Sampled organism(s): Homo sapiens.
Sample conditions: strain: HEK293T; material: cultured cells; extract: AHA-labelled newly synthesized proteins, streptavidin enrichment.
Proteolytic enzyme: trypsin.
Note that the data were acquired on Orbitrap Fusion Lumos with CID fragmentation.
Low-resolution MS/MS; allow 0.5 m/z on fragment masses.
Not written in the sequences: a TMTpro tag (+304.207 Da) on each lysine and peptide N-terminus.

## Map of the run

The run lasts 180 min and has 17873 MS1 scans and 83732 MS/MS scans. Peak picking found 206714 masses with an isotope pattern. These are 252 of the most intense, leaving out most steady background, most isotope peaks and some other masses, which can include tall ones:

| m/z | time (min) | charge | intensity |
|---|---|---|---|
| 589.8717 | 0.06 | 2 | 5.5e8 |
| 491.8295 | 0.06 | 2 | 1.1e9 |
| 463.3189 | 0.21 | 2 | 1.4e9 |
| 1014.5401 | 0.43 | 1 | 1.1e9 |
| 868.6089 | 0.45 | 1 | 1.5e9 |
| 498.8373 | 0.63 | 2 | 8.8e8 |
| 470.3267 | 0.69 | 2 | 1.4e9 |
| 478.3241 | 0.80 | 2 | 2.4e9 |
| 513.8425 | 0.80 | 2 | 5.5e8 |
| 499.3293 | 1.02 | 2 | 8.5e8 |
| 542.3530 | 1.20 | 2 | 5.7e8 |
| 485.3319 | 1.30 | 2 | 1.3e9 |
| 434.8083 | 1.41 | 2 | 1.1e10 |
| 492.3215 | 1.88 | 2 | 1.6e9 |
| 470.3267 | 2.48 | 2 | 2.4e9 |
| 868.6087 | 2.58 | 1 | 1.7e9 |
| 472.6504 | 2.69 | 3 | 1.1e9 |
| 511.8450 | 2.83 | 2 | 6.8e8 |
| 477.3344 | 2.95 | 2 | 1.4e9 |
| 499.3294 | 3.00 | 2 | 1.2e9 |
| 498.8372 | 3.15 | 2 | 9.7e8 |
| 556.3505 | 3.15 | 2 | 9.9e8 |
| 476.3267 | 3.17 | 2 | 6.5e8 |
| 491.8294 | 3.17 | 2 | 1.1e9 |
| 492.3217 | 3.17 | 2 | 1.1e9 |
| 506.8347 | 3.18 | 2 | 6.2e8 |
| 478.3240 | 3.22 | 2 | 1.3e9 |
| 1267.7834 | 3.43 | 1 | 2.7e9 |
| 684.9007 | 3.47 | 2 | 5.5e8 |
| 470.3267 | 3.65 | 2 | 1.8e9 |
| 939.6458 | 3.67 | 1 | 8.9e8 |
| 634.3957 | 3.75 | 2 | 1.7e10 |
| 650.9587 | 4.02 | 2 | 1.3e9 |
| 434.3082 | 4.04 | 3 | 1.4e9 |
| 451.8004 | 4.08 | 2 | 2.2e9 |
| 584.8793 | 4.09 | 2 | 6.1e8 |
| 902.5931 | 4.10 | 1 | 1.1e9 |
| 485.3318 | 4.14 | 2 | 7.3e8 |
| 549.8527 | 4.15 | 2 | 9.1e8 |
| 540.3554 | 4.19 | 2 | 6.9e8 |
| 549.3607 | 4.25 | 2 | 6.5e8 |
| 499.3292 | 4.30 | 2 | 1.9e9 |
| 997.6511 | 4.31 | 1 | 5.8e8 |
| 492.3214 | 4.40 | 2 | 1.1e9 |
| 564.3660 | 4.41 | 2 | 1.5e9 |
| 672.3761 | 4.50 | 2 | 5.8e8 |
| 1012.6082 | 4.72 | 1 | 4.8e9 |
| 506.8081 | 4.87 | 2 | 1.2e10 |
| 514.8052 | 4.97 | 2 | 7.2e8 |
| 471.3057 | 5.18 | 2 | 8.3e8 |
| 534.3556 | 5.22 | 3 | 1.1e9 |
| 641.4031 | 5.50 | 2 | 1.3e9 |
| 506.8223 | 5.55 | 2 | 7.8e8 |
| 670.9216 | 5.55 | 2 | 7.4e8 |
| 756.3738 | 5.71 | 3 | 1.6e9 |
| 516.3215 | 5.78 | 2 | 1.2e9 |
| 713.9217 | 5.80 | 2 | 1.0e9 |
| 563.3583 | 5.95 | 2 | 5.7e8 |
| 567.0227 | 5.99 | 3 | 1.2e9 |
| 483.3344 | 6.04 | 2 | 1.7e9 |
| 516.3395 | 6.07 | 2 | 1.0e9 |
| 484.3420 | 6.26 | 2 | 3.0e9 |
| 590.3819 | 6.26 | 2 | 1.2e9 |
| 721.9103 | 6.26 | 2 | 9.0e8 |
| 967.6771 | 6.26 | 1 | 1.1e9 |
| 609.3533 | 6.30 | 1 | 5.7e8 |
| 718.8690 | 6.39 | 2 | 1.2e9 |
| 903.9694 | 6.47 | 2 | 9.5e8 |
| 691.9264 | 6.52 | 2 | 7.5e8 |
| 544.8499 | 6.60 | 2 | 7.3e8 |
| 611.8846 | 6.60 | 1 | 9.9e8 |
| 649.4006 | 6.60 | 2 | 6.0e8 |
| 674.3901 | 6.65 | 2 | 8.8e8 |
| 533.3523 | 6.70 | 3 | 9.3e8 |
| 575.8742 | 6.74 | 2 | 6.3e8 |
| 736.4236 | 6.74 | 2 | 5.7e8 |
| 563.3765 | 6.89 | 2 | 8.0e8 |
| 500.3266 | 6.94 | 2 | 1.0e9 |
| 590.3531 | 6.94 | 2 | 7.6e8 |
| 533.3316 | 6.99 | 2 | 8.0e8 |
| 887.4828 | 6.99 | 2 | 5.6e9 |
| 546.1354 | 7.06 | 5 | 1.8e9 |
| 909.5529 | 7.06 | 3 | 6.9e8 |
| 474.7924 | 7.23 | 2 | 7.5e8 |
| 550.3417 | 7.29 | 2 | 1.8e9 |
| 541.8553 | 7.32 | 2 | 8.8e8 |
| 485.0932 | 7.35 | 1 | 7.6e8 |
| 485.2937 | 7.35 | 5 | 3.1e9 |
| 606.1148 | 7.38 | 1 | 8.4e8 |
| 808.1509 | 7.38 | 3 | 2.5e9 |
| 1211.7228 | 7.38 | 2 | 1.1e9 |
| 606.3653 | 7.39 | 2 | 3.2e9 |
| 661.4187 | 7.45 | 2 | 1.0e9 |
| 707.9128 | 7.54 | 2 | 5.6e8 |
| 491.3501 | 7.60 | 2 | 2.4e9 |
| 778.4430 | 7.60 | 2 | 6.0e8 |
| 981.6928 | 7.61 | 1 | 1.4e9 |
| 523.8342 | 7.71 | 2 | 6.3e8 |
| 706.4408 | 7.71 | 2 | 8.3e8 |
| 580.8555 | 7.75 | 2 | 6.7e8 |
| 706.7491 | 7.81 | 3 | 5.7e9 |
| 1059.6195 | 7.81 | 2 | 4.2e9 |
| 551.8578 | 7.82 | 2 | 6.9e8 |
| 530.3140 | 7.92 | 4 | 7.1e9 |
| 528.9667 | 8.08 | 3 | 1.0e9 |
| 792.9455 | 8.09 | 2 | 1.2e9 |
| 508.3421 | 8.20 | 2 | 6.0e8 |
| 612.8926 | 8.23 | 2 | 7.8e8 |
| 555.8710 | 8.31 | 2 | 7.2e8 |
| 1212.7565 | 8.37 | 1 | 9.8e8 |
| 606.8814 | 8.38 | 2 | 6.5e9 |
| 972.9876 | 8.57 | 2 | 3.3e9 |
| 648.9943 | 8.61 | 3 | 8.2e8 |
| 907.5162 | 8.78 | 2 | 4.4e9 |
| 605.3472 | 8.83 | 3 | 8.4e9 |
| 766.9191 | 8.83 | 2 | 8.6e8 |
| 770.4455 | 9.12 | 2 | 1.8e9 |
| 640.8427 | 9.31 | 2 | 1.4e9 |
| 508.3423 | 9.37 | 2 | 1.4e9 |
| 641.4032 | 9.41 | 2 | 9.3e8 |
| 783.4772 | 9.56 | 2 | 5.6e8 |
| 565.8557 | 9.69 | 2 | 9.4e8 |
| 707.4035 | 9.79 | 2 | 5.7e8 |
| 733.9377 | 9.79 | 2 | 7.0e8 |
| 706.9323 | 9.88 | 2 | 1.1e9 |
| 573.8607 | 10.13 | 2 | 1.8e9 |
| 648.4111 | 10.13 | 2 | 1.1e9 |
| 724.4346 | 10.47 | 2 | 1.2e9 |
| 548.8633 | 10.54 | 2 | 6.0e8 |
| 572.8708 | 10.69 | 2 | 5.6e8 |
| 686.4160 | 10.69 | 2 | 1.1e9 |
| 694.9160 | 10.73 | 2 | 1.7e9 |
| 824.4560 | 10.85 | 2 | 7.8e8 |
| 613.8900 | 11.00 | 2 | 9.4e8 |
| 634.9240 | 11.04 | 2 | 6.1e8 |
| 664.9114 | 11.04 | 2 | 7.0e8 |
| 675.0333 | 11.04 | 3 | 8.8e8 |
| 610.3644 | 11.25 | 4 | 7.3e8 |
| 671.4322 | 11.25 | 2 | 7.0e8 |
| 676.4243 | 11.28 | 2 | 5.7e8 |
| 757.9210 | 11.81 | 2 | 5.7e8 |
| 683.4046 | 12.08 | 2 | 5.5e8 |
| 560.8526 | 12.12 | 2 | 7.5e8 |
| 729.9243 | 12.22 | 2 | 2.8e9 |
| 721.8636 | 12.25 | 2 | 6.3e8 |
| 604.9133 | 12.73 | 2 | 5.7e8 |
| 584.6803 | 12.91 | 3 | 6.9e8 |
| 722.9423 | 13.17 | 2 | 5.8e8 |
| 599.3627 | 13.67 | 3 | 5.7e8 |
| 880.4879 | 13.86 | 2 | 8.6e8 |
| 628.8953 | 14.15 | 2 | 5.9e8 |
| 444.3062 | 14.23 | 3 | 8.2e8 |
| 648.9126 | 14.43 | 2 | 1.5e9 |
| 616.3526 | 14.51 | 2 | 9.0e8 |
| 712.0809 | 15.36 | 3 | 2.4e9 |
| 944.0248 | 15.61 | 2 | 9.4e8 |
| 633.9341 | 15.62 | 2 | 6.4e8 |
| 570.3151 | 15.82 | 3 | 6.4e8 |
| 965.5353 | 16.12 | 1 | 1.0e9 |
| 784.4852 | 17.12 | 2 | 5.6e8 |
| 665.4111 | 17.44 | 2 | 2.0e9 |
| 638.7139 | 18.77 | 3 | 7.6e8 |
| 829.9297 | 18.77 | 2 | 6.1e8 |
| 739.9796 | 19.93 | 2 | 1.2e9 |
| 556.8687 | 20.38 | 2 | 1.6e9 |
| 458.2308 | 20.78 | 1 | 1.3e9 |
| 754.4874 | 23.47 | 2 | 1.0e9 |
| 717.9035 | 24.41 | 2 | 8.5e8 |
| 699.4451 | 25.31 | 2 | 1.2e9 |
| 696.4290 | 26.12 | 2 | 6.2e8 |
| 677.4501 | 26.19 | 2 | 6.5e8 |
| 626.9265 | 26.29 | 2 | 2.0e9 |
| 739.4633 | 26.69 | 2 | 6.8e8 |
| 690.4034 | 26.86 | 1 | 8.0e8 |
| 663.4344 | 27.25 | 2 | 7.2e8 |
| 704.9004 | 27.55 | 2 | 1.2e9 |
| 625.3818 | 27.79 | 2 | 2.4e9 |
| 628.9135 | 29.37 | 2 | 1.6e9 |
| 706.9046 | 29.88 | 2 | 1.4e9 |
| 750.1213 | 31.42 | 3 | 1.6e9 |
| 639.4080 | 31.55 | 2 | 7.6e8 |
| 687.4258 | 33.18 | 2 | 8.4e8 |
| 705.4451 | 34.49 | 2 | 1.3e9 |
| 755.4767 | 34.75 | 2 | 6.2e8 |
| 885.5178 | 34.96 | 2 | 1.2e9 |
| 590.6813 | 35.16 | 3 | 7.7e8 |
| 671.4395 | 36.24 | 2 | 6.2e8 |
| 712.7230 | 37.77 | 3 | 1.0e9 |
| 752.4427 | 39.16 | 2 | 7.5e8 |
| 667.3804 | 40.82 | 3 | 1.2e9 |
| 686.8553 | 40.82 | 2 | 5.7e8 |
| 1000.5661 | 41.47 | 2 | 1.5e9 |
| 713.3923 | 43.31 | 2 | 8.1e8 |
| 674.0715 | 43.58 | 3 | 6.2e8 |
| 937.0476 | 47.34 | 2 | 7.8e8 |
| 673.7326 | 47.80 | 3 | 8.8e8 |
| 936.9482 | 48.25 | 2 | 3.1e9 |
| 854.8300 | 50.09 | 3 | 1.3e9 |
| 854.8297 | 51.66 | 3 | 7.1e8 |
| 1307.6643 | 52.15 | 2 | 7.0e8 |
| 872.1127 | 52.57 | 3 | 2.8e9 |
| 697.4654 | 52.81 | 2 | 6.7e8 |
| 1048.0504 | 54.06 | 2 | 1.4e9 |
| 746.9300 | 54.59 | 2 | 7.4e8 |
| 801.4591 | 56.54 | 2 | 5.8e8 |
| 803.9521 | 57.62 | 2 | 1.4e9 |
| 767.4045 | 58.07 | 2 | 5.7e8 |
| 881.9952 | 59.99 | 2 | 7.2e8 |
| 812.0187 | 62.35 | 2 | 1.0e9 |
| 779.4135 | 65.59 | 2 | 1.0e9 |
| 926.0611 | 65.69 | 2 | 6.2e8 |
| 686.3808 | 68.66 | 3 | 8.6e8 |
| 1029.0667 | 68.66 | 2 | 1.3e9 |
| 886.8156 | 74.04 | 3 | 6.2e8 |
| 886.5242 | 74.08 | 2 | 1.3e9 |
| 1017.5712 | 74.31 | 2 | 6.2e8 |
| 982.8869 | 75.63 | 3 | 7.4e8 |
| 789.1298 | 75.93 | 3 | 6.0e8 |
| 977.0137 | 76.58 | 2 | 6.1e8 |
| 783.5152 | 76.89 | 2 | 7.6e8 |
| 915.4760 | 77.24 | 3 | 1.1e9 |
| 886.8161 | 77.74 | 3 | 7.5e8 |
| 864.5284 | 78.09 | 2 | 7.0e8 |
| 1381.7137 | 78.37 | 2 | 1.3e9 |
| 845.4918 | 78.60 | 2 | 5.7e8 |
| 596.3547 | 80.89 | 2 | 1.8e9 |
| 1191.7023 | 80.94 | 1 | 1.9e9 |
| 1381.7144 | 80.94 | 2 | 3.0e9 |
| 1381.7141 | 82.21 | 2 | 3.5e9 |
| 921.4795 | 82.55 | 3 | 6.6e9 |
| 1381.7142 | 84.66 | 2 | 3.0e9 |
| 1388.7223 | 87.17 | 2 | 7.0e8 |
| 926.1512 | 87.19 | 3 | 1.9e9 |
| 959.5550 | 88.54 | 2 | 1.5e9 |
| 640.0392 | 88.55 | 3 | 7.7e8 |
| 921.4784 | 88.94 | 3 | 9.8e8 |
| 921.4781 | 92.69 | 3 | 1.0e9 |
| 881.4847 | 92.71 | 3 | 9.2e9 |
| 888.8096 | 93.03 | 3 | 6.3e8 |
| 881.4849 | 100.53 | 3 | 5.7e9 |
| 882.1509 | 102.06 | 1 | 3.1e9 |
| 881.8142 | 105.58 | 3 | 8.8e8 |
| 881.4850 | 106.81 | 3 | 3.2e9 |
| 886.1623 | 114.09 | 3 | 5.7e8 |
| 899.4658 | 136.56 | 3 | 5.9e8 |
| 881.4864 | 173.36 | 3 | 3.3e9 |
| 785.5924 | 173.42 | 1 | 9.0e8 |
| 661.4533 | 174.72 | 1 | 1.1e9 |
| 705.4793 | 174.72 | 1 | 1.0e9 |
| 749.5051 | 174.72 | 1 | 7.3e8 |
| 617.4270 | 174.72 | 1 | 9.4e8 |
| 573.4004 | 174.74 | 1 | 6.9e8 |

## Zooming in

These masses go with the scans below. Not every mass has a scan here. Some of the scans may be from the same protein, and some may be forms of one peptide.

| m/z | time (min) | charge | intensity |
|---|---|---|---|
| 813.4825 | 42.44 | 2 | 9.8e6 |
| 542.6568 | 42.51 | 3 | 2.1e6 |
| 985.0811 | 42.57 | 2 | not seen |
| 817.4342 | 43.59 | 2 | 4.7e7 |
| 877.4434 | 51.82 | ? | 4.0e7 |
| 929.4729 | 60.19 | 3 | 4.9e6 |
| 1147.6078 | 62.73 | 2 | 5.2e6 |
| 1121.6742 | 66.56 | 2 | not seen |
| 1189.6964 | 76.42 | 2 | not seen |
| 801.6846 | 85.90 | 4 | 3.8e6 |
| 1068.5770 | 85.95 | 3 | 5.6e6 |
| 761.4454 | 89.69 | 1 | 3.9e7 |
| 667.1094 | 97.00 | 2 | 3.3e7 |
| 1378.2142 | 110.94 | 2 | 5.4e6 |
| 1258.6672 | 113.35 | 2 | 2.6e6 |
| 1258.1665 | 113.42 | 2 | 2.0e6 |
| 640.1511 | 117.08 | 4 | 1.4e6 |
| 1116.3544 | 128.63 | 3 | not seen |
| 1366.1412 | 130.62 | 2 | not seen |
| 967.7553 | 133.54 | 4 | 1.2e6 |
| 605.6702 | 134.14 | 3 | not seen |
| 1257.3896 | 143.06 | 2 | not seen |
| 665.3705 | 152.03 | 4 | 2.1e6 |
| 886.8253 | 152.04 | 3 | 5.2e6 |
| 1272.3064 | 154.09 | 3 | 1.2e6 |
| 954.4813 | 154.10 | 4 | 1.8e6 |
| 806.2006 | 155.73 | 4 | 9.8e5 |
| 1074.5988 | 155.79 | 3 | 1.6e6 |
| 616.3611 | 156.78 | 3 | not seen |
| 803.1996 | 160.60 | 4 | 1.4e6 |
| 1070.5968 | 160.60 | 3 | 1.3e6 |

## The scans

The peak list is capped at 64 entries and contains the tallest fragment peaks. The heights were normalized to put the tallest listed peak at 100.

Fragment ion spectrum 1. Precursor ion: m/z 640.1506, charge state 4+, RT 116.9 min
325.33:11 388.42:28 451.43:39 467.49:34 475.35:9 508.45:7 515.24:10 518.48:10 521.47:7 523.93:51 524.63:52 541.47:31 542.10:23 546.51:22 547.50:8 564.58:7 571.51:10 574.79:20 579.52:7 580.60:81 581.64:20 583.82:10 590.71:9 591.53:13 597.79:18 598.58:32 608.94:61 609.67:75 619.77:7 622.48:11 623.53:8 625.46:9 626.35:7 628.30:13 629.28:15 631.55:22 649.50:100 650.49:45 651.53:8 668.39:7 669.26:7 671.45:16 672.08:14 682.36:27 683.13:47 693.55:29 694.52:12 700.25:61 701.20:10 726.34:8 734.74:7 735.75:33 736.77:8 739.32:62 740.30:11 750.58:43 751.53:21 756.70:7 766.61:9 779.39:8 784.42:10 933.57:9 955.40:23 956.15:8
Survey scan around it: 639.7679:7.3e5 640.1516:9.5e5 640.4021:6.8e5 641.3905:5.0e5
Peak labels: 649.50 y3 | 580.60 b8++ | 739.32 b11++ | 608.94 b9++ | 700.25 y7++ | 523.93 b7++ | 650.49 y3 iso1 | 451.43 y1 | 541.47 y4++ | 682.36 b10++ | 955.40 b12++ | 671.45 y6++ | 325.33 y3++ | 571.51 b8-H2O++ | 933.57 b6 | 475.35 b2 | 756.70 y8++
Suggested sequence: AVSELELLGFIKPTK
ID confidence: 99%
From: Origin recognition complex subunit 3 (ORC3, Q9UBD5)

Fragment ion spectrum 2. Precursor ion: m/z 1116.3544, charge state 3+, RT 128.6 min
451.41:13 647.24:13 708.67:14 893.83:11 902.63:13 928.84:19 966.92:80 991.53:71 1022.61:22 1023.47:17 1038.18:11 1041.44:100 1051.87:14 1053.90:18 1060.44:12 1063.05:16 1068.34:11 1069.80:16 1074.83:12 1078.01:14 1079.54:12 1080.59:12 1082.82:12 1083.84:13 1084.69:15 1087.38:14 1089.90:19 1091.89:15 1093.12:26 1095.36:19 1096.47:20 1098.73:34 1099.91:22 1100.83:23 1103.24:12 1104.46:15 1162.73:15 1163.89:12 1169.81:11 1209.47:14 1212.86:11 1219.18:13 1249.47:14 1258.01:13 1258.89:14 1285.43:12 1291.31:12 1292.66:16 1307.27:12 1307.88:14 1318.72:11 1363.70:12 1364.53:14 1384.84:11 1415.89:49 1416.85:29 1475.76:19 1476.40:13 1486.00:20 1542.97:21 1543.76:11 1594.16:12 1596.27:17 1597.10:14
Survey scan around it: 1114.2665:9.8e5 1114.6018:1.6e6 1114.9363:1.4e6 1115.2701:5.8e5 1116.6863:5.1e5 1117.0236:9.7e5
Peak labels: 966.92 b12++ | 1415.89 y12 | 1416.85 y12 iso1 | 1093.12 b15++ | 1486.00 b8-NH3 | 1162.73 y9 | 708.67 y12++ | 451.41 y1 | 902.63 b11++ | 1258.01 b19++ | 647.24 b6++ | 1307.27 b20++ | 1363.70 b21++ | 1163.89 y9 iso1 | 1318.72 y11
Suggested sequence: VTLELKPLSTLQPGVNSGAVILGK
ID confidence: 90%
From: Tetratricopeptide repeat protein 5 (TTC5, Q8N0Z6)

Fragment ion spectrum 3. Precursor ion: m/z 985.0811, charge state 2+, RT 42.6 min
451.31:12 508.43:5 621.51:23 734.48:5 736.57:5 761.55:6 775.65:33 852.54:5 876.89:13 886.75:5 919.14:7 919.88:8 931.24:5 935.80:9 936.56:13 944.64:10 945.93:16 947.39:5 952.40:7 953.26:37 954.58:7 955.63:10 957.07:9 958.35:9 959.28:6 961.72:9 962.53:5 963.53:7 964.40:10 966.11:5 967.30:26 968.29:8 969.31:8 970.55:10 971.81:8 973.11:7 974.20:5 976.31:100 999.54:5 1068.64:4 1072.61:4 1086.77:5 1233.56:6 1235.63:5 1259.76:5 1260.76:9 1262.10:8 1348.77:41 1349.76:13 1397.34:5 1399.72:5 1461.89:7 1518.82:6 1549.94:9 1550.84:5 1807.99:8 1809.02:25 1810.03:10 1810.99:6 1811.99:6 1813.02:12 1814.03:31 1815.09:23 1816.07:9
Peak labels: 976.31 p-H2O++ | 1348.77 b6 | 775.65 y8++ | 621.51 y3 | 1349.76 b6 iso1 | 451.31 y1 | 970.55 y6 | 1549.94 y8 | 971.81 a3 | 1461.89 b7 | 1518.82 b8 | 1233.56 b5 | 508.43 y2 | 999.54 b3 | 852.54 b2 | 1086.77 b4 | 1550.84 y8 iso1 | 736.57 y4 | 1068.64 b4-H2O
Suggested sequence: DKFSFDLGK
ID confidence: 99%
From: Peptidyl-prolyl cis-trans isomerase FKBP4 (FKBP4, Q02790)

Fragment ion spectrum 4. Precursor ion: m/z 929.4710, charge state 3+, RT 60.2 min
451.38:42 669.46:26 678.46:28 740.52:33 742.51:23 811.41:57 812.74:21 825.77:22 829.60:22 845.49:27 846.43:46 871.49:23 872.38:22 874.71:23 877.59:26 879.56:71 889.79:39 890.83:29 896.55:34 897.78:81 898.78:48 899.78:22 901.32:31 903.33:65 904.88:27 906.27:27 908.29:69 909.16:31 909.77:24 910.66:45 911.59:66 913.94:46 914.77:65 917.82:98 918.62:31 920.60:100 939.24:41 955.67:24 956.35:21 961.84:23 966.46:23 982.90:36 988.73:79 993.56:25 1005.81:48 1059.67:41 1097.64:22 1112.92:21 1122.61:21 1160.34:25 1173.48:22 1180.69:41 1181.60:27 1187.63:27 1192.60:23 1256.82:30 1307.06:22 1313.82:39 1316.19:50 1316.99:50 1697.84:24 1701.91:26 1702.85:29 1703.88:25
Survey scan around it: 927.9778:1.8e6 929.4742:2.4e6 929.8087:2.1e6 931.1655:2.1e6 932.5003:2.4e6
Peak labels: none made
Suggested sequence: not identified

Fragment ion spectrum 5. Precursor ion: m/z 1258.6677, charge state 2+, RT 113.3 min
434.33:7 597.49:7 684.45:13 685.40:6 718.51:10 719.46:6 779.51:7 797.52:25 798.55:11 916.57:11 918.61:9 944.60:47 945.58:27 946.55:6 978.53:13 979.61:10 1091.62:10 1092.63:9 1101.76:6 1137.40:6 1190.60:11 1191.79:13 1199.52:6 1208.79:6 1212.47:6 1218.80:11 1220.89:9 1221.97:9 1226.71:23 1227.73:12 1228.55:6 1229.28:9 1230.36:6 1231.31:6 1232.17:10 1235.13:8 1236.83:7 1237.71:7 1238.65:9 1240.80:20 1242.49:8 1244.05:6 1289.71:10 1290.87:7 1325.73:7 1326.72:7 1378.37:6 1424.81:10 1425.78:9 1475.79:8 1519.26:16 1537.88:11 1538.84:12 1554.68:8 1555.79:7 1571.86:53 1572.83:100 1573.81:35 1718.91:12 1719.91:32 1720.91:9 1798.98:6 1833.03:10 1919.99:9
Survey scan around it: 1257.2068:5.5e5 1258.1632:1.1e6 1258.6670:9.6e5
Peak labels: 1572.83 y15 | 944.60 b5 | 1573.81 y15 iso1 | 1719.91 y16 | 945.58 b5 iso1 | 797.52 b4 | 684.45 b3 | 978.53 y9 | 1538.84 b11 | 1227.73 b8 | 798.55 b4 iso1 | 1190.60 y11 | 916.57 a5 | 979.61 y9 iso1 | 718.51 y7 | 1833.03 y17 | 1289.71 y12 | 1091.62 y10 | 1720.91 y16 iso1 | 1919.99 y18 | 1475.79 y14 | 779.51 b4-H2O | 597.49 b2 | 1290.87 y12 iso1 | 1326.72 b9 | 1228.55 b8 iso1 | 1798.98 b13 | 719.46 y7 iso1 | 685.40 b3 iso1
Suggested sequence: EYSLFPGQ(+0.98)VVIMEGINTTGR
ID confidence: 80%
Other contenders: EYSLFPGQVVIMEGINTTGR isolated at M+1 [5%]
A deamidated peptide is hard to tell from a heavier isotope of the unmodified one.
From: DNA polymerase alpha subunit B (POLA2, Q14181)

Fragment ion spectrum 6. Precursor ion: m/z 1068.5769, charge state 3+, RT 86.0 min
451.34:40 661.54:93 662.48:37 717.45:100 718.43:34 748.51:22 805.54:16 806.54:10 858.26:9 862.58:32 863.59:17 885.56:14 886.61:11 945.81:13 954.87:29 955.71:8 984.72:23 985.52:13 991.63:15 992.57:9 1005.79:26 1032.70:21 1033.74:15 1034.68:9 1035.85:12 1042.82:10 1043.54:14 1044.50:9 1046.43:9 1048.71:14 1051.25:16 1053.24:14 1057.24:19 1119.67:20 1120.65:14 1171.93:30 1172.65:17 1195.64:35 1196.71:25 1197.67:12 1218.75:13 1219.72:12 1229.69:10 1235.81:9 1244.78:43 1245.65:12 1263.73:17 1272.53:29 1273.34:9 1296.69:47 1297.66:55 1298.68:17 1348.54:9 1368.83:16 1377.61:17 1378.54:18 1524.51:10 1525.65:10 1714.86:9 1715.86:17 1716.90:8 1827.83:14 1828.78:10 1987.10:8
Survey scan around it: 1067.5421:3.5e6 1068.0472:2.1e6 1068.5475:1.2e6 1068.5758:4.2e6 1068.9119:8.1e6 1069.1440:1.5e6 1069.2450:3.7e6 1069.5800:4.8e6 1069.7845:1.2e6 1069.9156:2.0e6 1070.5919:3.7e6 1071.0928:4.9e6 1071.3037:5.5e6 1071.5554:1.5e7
Peak labels: 717.45 b6 | 661.54 y3 | 1296.69 b11 | 451.34 y1 | 662.48 y3 iso1 | 1195.64 b10 or y20++ | 718.43 b6 iso1 | 862.58 y6 | 1171.93 b21++ | 954.87 y16++ | 1272.53 b24++ | 984.72 b18-H2O++ | 748.51 y4 | 1032.70 b9 | 1119.67 y8 | 863.59 y6 iso1 | 805.54 y5 | 991.63 y7 | 1033.74 b9 iso1 | 885.56 b8 | 1120.65 y8 iso1 | 1043.54 b19++ | 1218.75 y9 | 1219.72 y9 iso1 | 806.54 y5 iso1 | 992.57 y7 iso1 | 1714.86 b15 | 858.26 b15++
Suggested sequence: AGGAGVPAFYTPTGYGTLVQEGGSPIK
ID confidence: 99%
From: Succinyl-CoA:3-ketoacid coenzyme A transferase 1, mitochondrial (OXCT1, P55809)

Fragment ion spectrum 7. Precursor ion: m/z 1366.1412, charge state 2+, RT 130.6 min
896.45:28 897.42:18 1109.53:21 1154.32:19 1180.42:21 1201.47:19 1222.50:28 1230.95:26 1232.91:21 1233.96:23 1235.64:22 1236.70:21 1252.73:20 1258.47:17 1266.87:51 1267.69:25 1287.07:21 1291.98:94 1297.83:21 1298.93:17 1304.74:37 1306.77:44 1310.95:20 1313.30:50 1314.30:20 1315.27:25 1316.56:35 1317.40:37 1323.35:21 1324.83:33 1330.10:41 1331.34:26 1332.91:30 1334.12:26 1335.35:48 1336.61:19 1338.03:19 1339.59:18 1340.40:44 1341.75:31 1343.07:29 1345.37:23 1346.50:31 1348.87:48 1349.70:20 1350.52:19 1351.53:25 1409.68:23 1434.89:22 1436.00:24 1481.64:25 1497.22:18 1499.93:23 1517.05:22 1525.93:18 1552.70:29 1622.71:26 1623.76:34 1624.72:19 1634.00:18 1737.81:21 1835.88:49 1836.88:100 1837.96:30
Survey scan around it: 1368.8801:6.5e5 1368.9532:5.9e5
Peak labels: 1835.88 b13 | 896.45 y8 | 1622.71 b11 | 1235.64 b7 | 1180.42 y11 | 1109.53 y10 | 1236.70 b7 iso1 | 897.42 y8 iso1
Suggested sequence: VYINYYDMNAANVGWNNSTFA
ID confidence: 60%
From: Macrophage migration inhibitory factor (MIF, P14174), if the peptide is right

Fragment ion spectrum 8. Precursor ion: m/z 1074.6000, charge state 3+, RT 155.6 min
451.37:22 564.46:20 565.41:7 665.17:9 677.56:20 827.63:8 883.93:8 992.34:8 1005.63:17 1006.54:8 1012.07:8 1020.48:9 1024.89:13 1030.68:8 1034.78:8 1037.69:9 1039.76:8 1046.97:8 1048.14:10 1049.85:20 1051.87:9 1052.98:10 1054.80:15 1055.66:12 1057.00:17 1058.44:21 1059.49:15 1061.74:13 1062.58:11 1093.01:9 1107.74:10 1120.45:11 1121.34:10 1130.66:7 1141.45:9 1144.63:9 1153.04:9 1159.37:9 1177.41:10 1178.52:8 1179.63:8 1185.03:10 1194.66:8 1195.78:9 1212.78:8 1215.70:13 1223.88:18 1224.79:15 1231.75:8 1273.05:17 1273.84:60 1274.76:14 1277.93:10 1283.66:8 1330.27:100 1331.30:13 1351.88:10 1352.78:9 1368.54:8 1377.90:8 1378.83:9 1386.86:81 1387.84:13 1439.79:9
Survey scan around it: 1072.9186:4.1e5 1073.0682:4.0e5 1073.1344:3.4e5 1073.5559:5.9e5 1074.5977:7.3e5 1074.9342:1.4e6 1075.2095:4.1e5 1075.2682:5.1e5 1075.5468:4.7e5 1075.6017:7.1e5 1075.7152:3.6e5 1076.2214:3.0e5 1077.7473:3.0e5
Peak labels: 451.37 y1 | 1058.44 b16++ | 564.46 y2 | 677.56 y3 | 1223.88 b19++ | 1005.63 b6 | 1215.70 b8 | 1107.74 y7 | 1351.88 y9 | 665.17 b9++ | 1352.78 y9 iso1 | 1159.37 b18++ | 1006.54 b6 iso1 | 565.41 y2 iso1
Suggested sequence: HTDSLFPILLQTLSDESDEVILK
ID confidence: 99%
From: Protein VAC14 homolog (VAC14, Q08AM6)

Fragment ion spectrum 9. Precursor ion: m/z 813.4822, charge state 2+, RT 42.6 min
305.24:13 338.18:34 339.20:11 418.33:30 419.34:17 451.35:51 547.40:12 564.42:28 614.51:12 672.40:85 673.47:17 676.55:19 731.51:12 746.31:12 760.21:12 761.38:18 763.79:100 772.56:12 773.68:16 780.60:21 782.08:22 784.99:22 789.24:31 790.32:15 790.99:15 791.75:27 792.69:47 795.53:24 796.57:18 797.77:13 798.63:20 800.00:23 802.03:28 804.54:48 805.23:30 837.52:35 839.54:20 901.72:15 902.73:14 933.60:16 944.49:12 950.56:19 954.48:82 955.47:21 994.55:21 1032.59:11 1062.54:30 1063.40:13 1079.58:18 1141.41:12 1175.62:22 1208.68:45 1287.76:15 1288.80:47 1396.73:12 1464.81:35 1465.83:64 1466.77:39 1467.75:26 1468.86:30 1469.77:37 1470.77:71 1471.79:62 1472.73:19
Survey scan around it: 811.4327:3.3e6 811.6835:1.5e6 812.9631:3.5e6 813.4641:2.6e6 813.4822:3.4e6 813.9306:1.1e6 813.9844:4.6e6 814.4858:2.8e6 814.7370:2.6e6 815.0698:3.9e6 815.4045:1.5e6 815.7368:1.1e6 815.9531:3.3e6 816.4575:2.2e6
Peak labels: 451.35 y1 | 804.54 p-H2O++ | 1208.68 y8 | 837.52 y5 | 1062.54 b7 | 418.33 b1 | 564.42 y2 | 1175.62 b8 | 780.60 y4 | 950.56 y6 | 1079.58 y7 | 933.60 b6 or y6-NH3 | 1063.40 b7 iso1 | 547.40 b2
Suggested sequence: IEELGSELK
ID confidence: 99%
From: DNA polymerase alpha subunit B (POLA2, Q14181)

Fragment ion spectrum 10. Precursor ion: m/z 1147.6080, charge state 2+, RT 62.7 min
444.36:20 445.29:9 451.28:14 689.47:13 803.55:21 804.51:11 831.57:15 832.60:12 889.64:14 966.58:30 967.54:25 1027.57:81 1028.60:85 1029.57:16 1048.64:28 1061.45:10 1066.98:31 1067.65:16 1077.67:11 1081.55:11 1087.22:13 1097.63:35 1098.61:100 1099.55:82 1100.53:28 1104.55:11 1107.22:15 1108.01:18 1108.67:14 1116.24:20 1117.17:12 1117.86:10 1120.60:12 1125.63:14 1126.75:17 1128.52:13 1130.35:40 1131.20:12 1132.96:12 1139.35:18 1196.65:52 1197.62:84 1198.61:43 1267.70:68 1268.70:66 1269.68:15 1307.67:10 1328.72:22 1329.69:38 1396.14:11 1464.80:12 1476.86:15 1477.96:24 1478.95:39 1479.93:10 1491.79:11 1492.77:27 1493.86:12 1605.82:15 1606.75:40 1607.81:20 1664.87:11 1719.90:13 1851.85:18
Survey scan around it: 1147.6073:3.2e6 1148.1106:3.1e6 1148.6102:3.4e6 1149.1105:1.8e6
Peak labels: none made
Suggested sequence: unknown

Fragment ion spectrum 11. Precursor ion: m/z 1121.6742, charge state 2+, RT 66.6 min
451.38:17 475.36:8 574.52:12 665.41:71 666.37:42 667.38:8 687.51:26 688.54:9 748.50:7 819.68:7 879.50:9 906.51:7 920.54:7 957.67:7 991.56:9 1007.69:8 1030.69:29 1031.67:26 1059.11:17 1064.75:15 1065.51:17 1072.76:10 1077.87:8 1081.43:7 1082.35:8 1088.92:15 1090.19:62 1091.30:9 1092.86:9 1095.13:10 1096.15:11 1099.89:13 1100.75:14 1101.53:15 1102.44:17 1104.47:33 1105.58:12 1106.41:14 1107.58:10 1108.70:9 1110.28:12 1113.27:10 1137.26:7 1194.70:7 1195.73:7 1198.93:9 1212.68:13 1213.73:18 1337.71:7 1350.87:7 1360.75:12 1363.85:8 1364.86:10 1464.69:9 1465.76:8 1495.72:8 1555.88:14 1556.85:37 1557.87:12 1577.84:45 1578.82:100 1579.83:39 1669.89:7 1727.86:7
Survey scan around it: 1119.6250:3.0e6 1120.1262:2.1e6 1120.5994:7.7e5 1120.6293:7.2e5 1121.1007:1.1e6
Peak labels: 1030.69 y7 | 687.51 b4 | 451.38 y1 | 1101.53 y8 | 1555.88 y14 | 1212.68 b11 | 574.52 b3 | 688.54 b4 iso1 | 475.36 b2 | 1194.70 b11-H2O
Suggested sequence: GLVLPVGGGSAPGPLQSK
ID confidence: 90%
From: Mediator of RNA polymerase II transcription subunit 25 (MED25, Q71SY5)

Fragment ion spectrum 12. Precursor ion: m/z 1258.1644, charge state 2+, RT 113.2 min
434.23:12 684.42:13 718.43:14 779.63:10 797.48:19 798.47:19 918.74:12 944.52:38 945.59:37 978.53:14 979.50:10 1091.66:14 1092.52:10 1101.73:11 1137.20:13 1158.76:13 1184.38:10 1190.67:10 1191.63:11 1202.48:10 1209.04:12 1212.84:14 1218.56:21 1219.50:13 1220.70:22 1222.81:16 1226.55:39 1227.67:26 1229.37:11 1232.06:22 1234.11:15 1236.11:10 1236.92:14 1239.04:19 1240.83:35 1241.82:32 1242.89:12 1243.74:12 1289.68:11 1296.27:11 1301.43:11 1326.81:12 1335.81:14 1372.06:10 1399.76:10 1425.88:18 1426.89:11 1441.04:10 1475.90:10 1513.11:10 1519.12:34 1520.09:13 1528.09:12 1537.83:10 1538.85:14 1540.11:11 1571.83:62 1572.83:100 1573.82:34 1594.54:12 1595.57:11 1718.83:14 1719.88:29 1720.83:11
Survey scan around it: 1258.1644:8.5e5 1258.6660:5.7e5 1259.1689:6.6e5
Peak labels: 1571.83 y15 | 1226.55 b8 | 944.52 b5 | 1227.67 b8 iso1 | 797.48 b4 | 718.43 y7 | 1718.83 y16 | 978.53 y9 | 1091.66 y10 | 684.42 b3 | 434.23 y4 or b1 | 1289.68 y12 | 1190.67 y11 | 979.50 y9 iso1 | 1537.83 b11 | 1399.76 y13-H2O | 1092.52 y10 iso1
Suggested sequence: EYSLFPGQVVIMEGINTTGR
ID confidence: 90%
From: DNA polymerase alpha subunit B (POLA2, Q14181)

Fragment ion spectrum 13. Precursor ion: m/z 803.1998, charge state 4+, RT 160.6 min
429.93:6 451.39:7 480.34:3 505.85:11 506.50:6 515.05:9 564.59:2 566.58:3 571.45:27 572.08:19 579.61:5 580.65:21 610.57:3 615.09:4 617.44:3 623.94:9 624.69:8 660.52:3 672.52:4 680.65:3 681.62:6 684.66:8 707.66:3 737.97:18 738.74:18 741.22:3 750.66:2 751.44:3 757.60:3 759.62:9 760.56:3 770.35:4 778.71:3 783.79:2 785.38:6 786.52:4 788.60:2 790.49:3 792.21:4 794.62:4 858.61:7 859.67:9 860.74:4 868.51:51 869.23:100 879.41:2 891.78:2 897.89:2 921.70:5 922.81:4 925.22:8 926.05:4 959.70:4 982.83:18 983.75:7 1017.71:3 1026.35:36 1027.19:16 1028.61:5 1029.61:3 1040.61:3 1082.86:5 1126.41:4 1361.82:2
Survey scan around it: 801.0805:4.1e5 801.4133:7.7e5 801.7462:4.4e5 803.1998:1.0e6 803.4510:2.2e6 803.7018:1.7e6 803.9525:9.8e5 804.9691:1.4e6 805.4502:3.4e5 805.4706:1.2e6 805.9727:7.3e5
Peak labels: 868.51 y16++ | 1026.35 y19++ | 580.65 b8++ | 982.83 y18++ | 737.97 b11++ | 623.94 b9++ | 859.67 y16-H2O++ | 759.62 b4 | 684.66 y19+++ or y12++ | 925.22 y17++ | 858.61 b5 | 1028.61 b7-H2O | 959.70 b6 | 660.52 b3 | 1029.61 b7-H2O iso1 | 760.56 b4 iso1 | 1361.82 b10
Suggested sequence: LLEVVTSISDIPTGIPVHLELASMTNR
ID confidence: 99%
From: ADP-dependent glucokinase (ADPGK, Q9BRR6)

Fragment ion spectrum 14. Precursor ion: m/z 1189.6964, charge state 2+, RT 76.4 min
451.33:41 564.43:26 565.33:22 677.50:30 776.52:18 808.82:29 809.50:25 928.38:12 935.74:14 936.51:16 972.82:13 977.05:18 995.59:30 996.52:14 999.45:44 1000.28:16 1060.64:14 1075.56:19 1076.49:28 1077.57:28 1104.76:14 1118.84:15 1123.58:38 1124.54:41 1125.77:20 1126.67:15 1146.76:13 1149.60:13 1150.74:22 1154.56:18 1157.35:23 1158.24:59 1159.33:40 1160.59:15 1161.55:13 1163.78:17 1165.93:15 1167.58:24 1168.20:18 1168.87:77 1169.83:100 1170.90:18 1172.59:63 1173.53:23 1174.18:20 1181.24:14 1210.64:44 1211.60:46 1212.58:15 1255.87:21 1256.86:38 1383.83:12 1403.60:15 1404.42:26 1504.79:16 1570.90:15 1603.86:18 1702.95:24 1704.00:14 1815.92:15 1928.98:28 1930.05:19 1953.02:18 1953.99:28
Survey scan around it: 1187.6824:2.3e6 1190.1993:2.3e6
Peak labels: 1168.87 y8 | 1210.64 b8 | 451.33 y1 | 1123.58 b7 | 677.50 y3 | 995.59 b6 | 564.43 y2 | 809.50 b5 | 1255.87 y9 | 776.52 y4 | 936.51 y14++ | 996.52 b6 iso1 | 1383.83 y10
Suggested sequence: TTSSQWQSPPVVVILK
ID confidence: 99%
From: Origin recognition complex subunit 3 (ORC3, Q9UBD5)

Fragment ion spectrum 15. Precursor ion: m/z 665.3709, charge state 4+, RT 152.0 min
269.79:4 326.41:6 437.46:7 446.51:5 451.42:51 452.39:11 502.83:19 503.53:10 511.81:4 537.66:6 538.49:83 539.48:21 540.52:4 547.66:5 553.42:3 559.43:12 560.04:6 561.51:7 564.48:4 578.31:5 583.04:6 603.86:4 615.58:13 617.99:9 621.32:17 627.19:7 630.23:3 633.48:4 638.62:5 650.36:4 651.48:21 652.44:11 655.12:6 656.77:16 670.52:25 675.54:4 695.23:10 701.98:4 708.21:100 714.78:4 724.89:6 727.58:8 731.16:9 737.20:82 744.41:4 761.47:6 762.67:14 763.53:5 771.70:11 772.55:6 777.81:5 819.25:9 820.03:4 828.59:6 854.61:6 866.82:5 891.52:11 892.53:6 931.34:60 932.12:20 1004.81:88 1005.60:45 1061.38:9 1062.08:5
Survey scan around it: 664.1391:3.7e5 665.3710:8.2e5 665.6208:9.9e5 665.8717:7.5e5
Peak labels: 1004.81 b15++ or b7 | 538.49 y2 | 931.34 b14++ | 451.42 y1 | 651.48 y3 | 539.48 y2 iso1 | 762.67 b5 or y10-H2O++ | 559.43 b8++ | 771.70 y10++ | 652.44 y3 iso1 | 891.52 b6 | 452.39 y1 iso1 | 819.25 y11-H2O++ | 1061.38 b16++ | 892.53 b6 iso1 | 866.82 b13++ | 675.54 b4
Suggested sequence: VGLTSEILNSFEHEFLSK
ID confidence: 99%
From: DNA polymerase alpha subunit B (POLA2, Q14181)

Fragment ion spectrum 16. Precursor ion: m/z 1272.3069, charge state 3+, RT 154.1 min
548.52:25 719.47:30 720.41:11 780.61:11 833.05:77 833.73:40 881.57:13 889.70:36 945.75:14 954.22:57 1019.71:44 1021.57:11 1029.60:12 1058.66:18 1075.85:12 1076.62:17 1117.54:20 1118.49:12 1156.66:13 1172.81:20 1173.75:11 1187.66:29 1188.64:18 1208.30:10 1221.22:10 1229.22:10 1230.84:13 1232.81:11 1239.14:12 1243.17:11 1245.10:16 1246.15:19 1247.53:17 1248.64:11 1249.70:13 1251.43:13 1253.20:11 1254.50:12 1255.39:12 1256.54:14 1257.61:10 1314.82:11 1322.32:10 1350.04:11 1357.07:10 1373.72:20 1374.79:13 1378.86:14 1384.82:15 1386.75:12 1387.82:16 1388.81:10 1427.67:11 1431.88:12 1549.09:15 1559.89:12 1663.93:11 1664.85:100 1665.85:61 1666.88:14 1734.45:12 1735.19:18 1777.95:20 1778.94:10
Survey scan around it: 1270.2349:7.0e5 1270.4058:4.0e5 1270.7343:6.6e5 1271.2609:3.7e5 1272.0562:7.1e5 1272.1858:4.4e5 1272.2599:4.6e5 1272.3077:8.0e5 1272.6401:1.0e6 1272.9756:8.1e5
Peak labels: 1664.85 y12 | 833.05 y12++ | 1665.85 y12 iso1 | 954.22 b13-H2O++ | 1019.71 b14++ | 889.70 y13++ | 719.47 b4 | 1187.66 b8 | 548.52 y2 | 1172.81 b17-H2O++ | 1777.95 y13 | 1373.72 b9 | 1188.64 b8 iso1 | 1058.66 b7 | 1549.09 y23++ | 1249.70 y8 | 1374.79 b9 iso1 | 1559.89 b10 | 1314.82 y19++ | 720.41 b4 iso1 | 1021.57 y6 | 1778.94 y13 iso1
Suggested sequence: EGDIPEIEWWDSYIIPNGFDLTEENPK
ID confidence: 90%
From: U4/U6 small nuclear ribonucleoprotein Prp3 (PRPF3, O43395)

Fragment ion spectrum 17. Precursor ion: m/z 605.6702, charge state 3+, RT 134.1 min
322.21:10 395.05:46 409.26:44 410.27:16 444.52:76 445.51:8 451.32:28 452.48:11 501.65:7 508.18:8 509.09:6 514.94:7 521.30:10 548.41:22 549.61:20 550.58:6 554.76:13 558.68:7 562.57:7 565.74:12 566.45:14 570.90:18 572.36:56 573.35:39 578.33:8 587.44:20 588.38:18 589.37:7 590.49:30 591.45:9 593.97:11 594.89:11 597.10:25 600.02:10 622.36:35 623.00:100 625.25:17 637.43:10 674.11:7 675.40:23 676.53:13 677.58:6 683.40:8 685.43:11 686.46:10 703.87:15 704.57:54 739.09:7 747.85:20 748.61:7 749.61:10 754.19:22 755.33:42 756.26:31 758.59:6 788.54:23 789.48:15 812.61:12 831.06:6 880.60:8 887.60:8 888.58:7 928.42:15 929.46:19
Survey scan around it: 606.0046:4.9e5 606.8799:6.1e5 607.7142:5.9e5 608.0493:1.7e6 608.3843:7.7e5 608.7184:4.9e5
Peak labels: 444.52 b5++ | 572.36 y4 | 409.26 y3 | 622.36 b8++ | 788.54 b4 | 675.40 b3 | 570.90 y9++ | 410.27 y3 iso1 | 928.42 y7 | 789.48 b4 iso1 | 703.87 b9++ | 676.53 b3 iso1 | 685.43 y5 | 322.21 y2 | 600.02 p-H2O+++ | 887.60 b5
Suggested sequence: LQELVDQLYSFR
ID confidence: 90%
From: Tetratricopeptide repeat protein 5 (TTC5, Q8N0Z6)

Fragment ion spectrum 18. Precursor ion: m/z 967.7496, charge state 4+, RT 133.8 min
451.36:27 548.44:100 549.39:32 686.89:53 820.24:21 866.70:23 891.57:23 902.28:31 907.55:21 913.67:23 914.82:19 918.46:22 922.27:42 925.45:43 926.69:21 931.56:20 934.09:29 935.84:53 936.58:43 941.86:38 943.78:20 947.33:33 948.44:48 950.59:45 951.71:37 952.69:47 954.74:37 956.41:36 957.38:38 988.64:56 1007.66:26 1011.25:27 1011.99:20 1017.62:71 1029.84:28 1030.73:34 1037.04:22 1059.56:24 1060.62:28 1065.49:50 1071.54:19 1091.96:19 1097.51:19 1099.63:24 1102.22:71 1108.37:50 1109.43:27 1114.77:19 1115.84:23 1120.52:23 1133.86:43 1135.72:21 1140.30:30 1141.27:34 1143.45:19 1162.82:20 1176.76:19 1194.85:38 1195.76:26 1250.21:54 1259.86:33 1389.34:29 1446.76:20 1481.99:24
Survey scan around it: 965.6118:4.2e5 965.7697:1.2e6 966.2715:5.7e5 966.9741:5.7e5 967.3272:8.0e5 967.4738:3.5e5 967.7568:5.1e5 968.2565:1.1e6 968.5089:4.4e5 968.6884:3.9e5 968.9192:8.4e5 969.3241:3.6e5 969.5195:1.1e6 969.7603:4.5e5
Peak labels: 548.44 y2 | 936.58 b5 | 1194.85 b15++ | 954.74 y20+++ | 549.39 y2 iso1 | 451.36 y1 | 1007.66 b6 or y13++ | 918.46 b5-H2O | 820.24 y17+++ or y5 | 907.55 y6 | 1135.72 b7
Suggested sequence: IEEFLAQFQSLDETKEEEDASGSQPK
ID confidence: 90%
From: Origin recognition complex subunit 3 (ORC3, Q9UBD5)

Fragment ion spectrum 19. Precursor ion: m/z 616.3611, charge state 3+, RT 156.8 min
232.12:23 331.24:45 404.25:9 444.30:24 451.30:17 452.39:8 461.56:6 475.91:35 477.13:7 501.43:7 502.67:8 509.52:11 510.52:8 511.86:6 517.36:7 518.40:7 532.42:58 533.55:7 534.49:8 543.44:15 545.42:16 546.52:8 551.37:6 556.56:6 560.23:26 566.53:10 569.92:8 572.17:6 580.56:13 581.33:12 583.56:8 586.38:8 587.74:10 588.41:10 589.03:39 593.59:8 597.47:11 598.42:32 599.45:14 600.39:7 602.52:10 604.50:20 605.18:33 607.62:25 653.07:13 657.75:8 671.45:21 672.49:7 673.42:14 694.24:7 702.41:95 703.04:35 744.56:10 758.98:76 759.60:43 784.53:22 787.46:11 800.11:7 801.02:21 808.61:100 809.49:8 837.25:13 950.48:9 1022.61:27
Peak labels: 808.61 b12++ | 702.41 b10++ | 758.98 b11++ | 532.42 b7++ | 331.24 y3 | 589.03 b8++ | 475.91 b6++ | 444.30 y4 | 232.12 y2 | 784.53 y7 | 671.45 y6 | 543.44 y5 | 673.42 b4 | 653.07 b9++ | 837.25 b13++ | 787.46 b5 | 587.74 y10++ | 950.48 b6 | 672.49 y6 iso1
Suggested sequence: GDPVNYILQVLVGR
ID confidence: 90%
From: Fibronectin type III domain-containing protein 3B (FNDC3B, Q53EP0)

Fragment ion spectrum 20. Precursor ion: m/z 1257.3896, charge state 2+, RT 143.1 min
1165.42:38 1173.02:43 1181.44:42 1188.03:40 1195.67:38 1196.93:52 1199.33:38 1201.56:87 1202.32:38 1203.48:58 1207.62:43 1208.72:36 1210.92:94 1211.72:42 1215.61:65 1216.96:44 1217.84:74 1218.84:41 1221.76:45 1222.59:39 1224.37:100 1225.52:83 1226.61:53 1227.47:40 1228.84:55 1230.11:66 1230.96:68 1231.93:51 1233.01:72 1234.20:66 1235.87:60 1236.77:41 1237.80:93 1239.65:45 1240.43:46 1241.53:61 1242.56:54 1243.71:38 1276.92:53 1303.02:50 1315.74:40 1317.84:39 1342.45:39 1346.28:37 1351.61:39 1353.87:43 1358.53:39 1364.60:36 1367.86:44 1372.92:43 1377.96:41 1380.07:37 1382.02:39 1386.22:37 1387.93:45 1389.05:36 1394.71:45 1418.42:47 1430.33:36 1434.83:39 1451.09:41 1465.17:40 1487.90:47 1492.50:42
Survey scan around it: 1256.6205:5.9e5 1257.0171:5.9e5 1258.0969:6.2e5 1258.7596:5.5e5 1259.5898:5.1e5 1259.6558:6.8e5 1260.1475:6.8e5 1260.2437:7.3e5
Peak labels: none made
Suggested sequence: no peptide assigned

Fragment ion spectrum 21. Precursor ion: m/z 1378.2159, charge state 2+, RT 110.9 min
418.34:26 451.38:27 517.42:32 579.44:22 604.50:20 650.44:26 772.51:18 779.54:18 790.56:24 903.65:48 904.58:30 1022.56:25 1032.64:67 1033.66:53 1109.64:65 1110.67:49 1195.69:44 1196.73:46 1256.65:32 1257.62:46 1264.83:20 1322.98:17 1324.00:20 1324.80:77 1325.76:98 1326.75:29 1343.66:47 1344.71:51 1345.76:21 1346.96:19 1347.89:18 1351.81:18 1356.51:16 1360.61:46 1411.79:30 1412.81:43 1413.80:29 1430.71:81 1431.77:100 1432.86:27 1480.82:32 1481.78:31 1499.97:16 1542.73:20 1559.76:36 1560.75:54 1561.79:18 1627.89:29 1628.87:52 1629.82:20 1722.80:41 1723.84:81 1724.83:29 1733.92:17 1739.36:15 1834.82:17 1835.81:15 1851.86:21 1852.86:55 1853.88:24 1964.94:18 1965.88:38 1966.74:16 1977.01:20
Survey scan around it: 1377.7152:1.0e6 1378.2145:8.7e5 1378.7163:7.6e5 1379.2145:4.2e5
Peak labels: 1430.71 y10 | 1324.80 b8 | 1032.64 b6 | 1109.64 y7 | 1033.66 b6 iso1 | 1110.67 y7 iso1 | 903.65 b5 | 1343.66 y9 | 1195.69 b7 | 1722.80 y12 | 1559.76 y11 | 1256.65 y8 | 1480.82 b10-H2O | 517.42 b2 | 1481.78 b10-H2O iso1 | 1411.79 b9 | 904.58 b5 iso1 | 1627.89 b11-H2O | 451.38 y1 | 418.34 b1 | 650.44 y3 | 1022.56 y6 | 790.56 b4 | 579.44 y2 | 1851.86 y13 | 1542.73 y11-NH3 | 604.50 b3 | 779.54 y4 | 1964.94 y14 | 772.51 b4-H2O | 1834.82 y13-NH3 | 1835.81 y13-NH3 iso1
Suggested sequence: IVSWLEYESSFSNEEAQK isolated at M+1
ID confidence: 99%
From: Peptidyl-prolyl cis-trans isomerase FKBP4 (FKBP4, Q02790)

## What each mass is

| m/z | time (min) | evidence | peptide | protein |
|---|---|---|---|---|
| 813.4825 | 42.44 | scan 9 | IEELGSELK | POLA2 |
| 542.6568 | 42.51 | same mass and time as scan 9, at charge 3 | IEELGSELK | POLA2 |
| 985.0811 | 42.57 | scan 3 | DKFSFDLGK | FKBP4 |
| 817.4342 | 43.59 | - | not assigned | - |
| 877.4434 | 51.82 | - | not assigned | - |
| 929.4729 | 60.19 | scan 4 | not assigned | - |
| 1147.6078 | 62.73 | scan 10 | not assigned | - |
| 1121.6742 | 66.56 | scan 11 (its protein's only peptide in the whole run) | GLVLPVGGGSAPGPLQSK | MED25 (rests on one peptide) |
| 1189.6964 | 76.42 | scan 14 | TTSSQWQSPPVVVILK | ORC3 |
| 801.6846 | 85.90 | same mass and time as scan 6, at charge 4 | AGGAGVPAFYTPTGYGTLVQEGGSPIK | OXCT1 |
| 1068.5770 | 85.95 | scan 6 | AGGAGVPAFYTPTGYGTLVQEGGSPIK | OXCT1 |
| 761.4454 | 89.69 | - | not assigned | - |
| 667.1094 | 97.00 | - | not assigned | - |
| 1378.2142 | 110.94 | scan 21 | IVSWLEYESSFSNEEAQK isolated at M+1 | FKBP4 |
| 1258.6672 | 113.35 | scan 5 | EYSLFPGQ(+0.98)VVIMEGINTTGR (uncertain) | POLA2 |
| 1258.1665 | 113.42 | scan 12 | EYSLFPGQVVIMEGINTTGR | POLA2 |
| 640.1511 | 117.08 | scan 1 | AVSELELLGFIKPTK | ORC3 |
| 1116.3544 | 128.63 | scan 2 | VTLELKPLSTLQPGVNSGAVILGK | TTC5 |
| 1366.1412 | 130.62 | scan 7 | VYINYYDMNAANVGWNNSTFA (uncertain) | MIF, if the peptide is right |
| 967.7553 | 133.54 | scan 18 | IEEFLAQFQSLDETKEEEDASGSQPK | ORC3 |
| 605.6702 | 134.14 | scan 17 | LQELVDQLYSFR | TTC5 |
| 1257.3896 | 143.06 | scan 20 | not assigned | - |
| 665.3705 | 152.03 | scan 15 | VGLTSEILNSFEHEFLSK | POLA2 |
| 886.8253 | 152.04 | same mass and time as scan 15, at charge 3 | VGLTSEILNSFEHEFLSK | POLA2 |
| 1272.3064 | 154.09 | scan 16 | EGDIPEIEWWDSYIIPNGFDLTEENPK | PRPF3 |
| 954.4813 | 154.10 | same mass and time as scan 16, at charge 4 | EGDIPEIEWWDSYIIPNGFDLTEENPK | PRPF3 |
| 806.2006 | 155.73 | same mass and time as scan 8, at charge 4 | HTDSLFPILLQTLSDESDEVILK | VAC14 |
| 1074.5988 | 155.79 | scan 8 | HTDSLFPILLQTLSDESDEVILK | VAC14 |
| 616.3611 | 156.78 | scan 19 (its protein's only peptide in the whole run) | GDPVNYILQVLVGR | FNDC3B (rests on one peptide) |
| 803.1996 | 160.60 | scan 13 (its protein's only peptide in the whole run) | LLEVVTSISDIPTGIPVHLELASMTNR | ADPGK (rests on one peptide) |
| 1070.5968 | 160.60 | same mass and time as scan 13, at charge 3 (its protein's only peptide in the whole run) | LLEVVTSISDIPTGIPVHLELASMTNR | ADPGK (rests on one peptide) |

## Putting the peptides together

- Scans 1, 14 and 18: 3 peptides of Origin recognition complex subunit 3 (ORC3, Q9UBD5). These scans cover residues 205-220, 494-519 and 683-697 of its 711 residues.
- Scans 2 and 17: 2 peptides of Tetratricopeptide repeat protein 5 (TTC5, Q8N0Z6). These scans cover residues 16-27 and 317-340 of its 440 residues.
- Scans 3 and 21: 2 peptides of Peptidyl-prolyl cis-trans isomerase FKBP4 (FKBP4, Q02790). These scans cover residues 75-83 and 296-313 of its 459 residues.
- Scans 5, 9, 12 and 15: 3 peptides of DNA polymerase alpha subunit B (POLA2, Q14181). These scans cover residues 55-72, 224-232 and 293-312 of its 598 residues.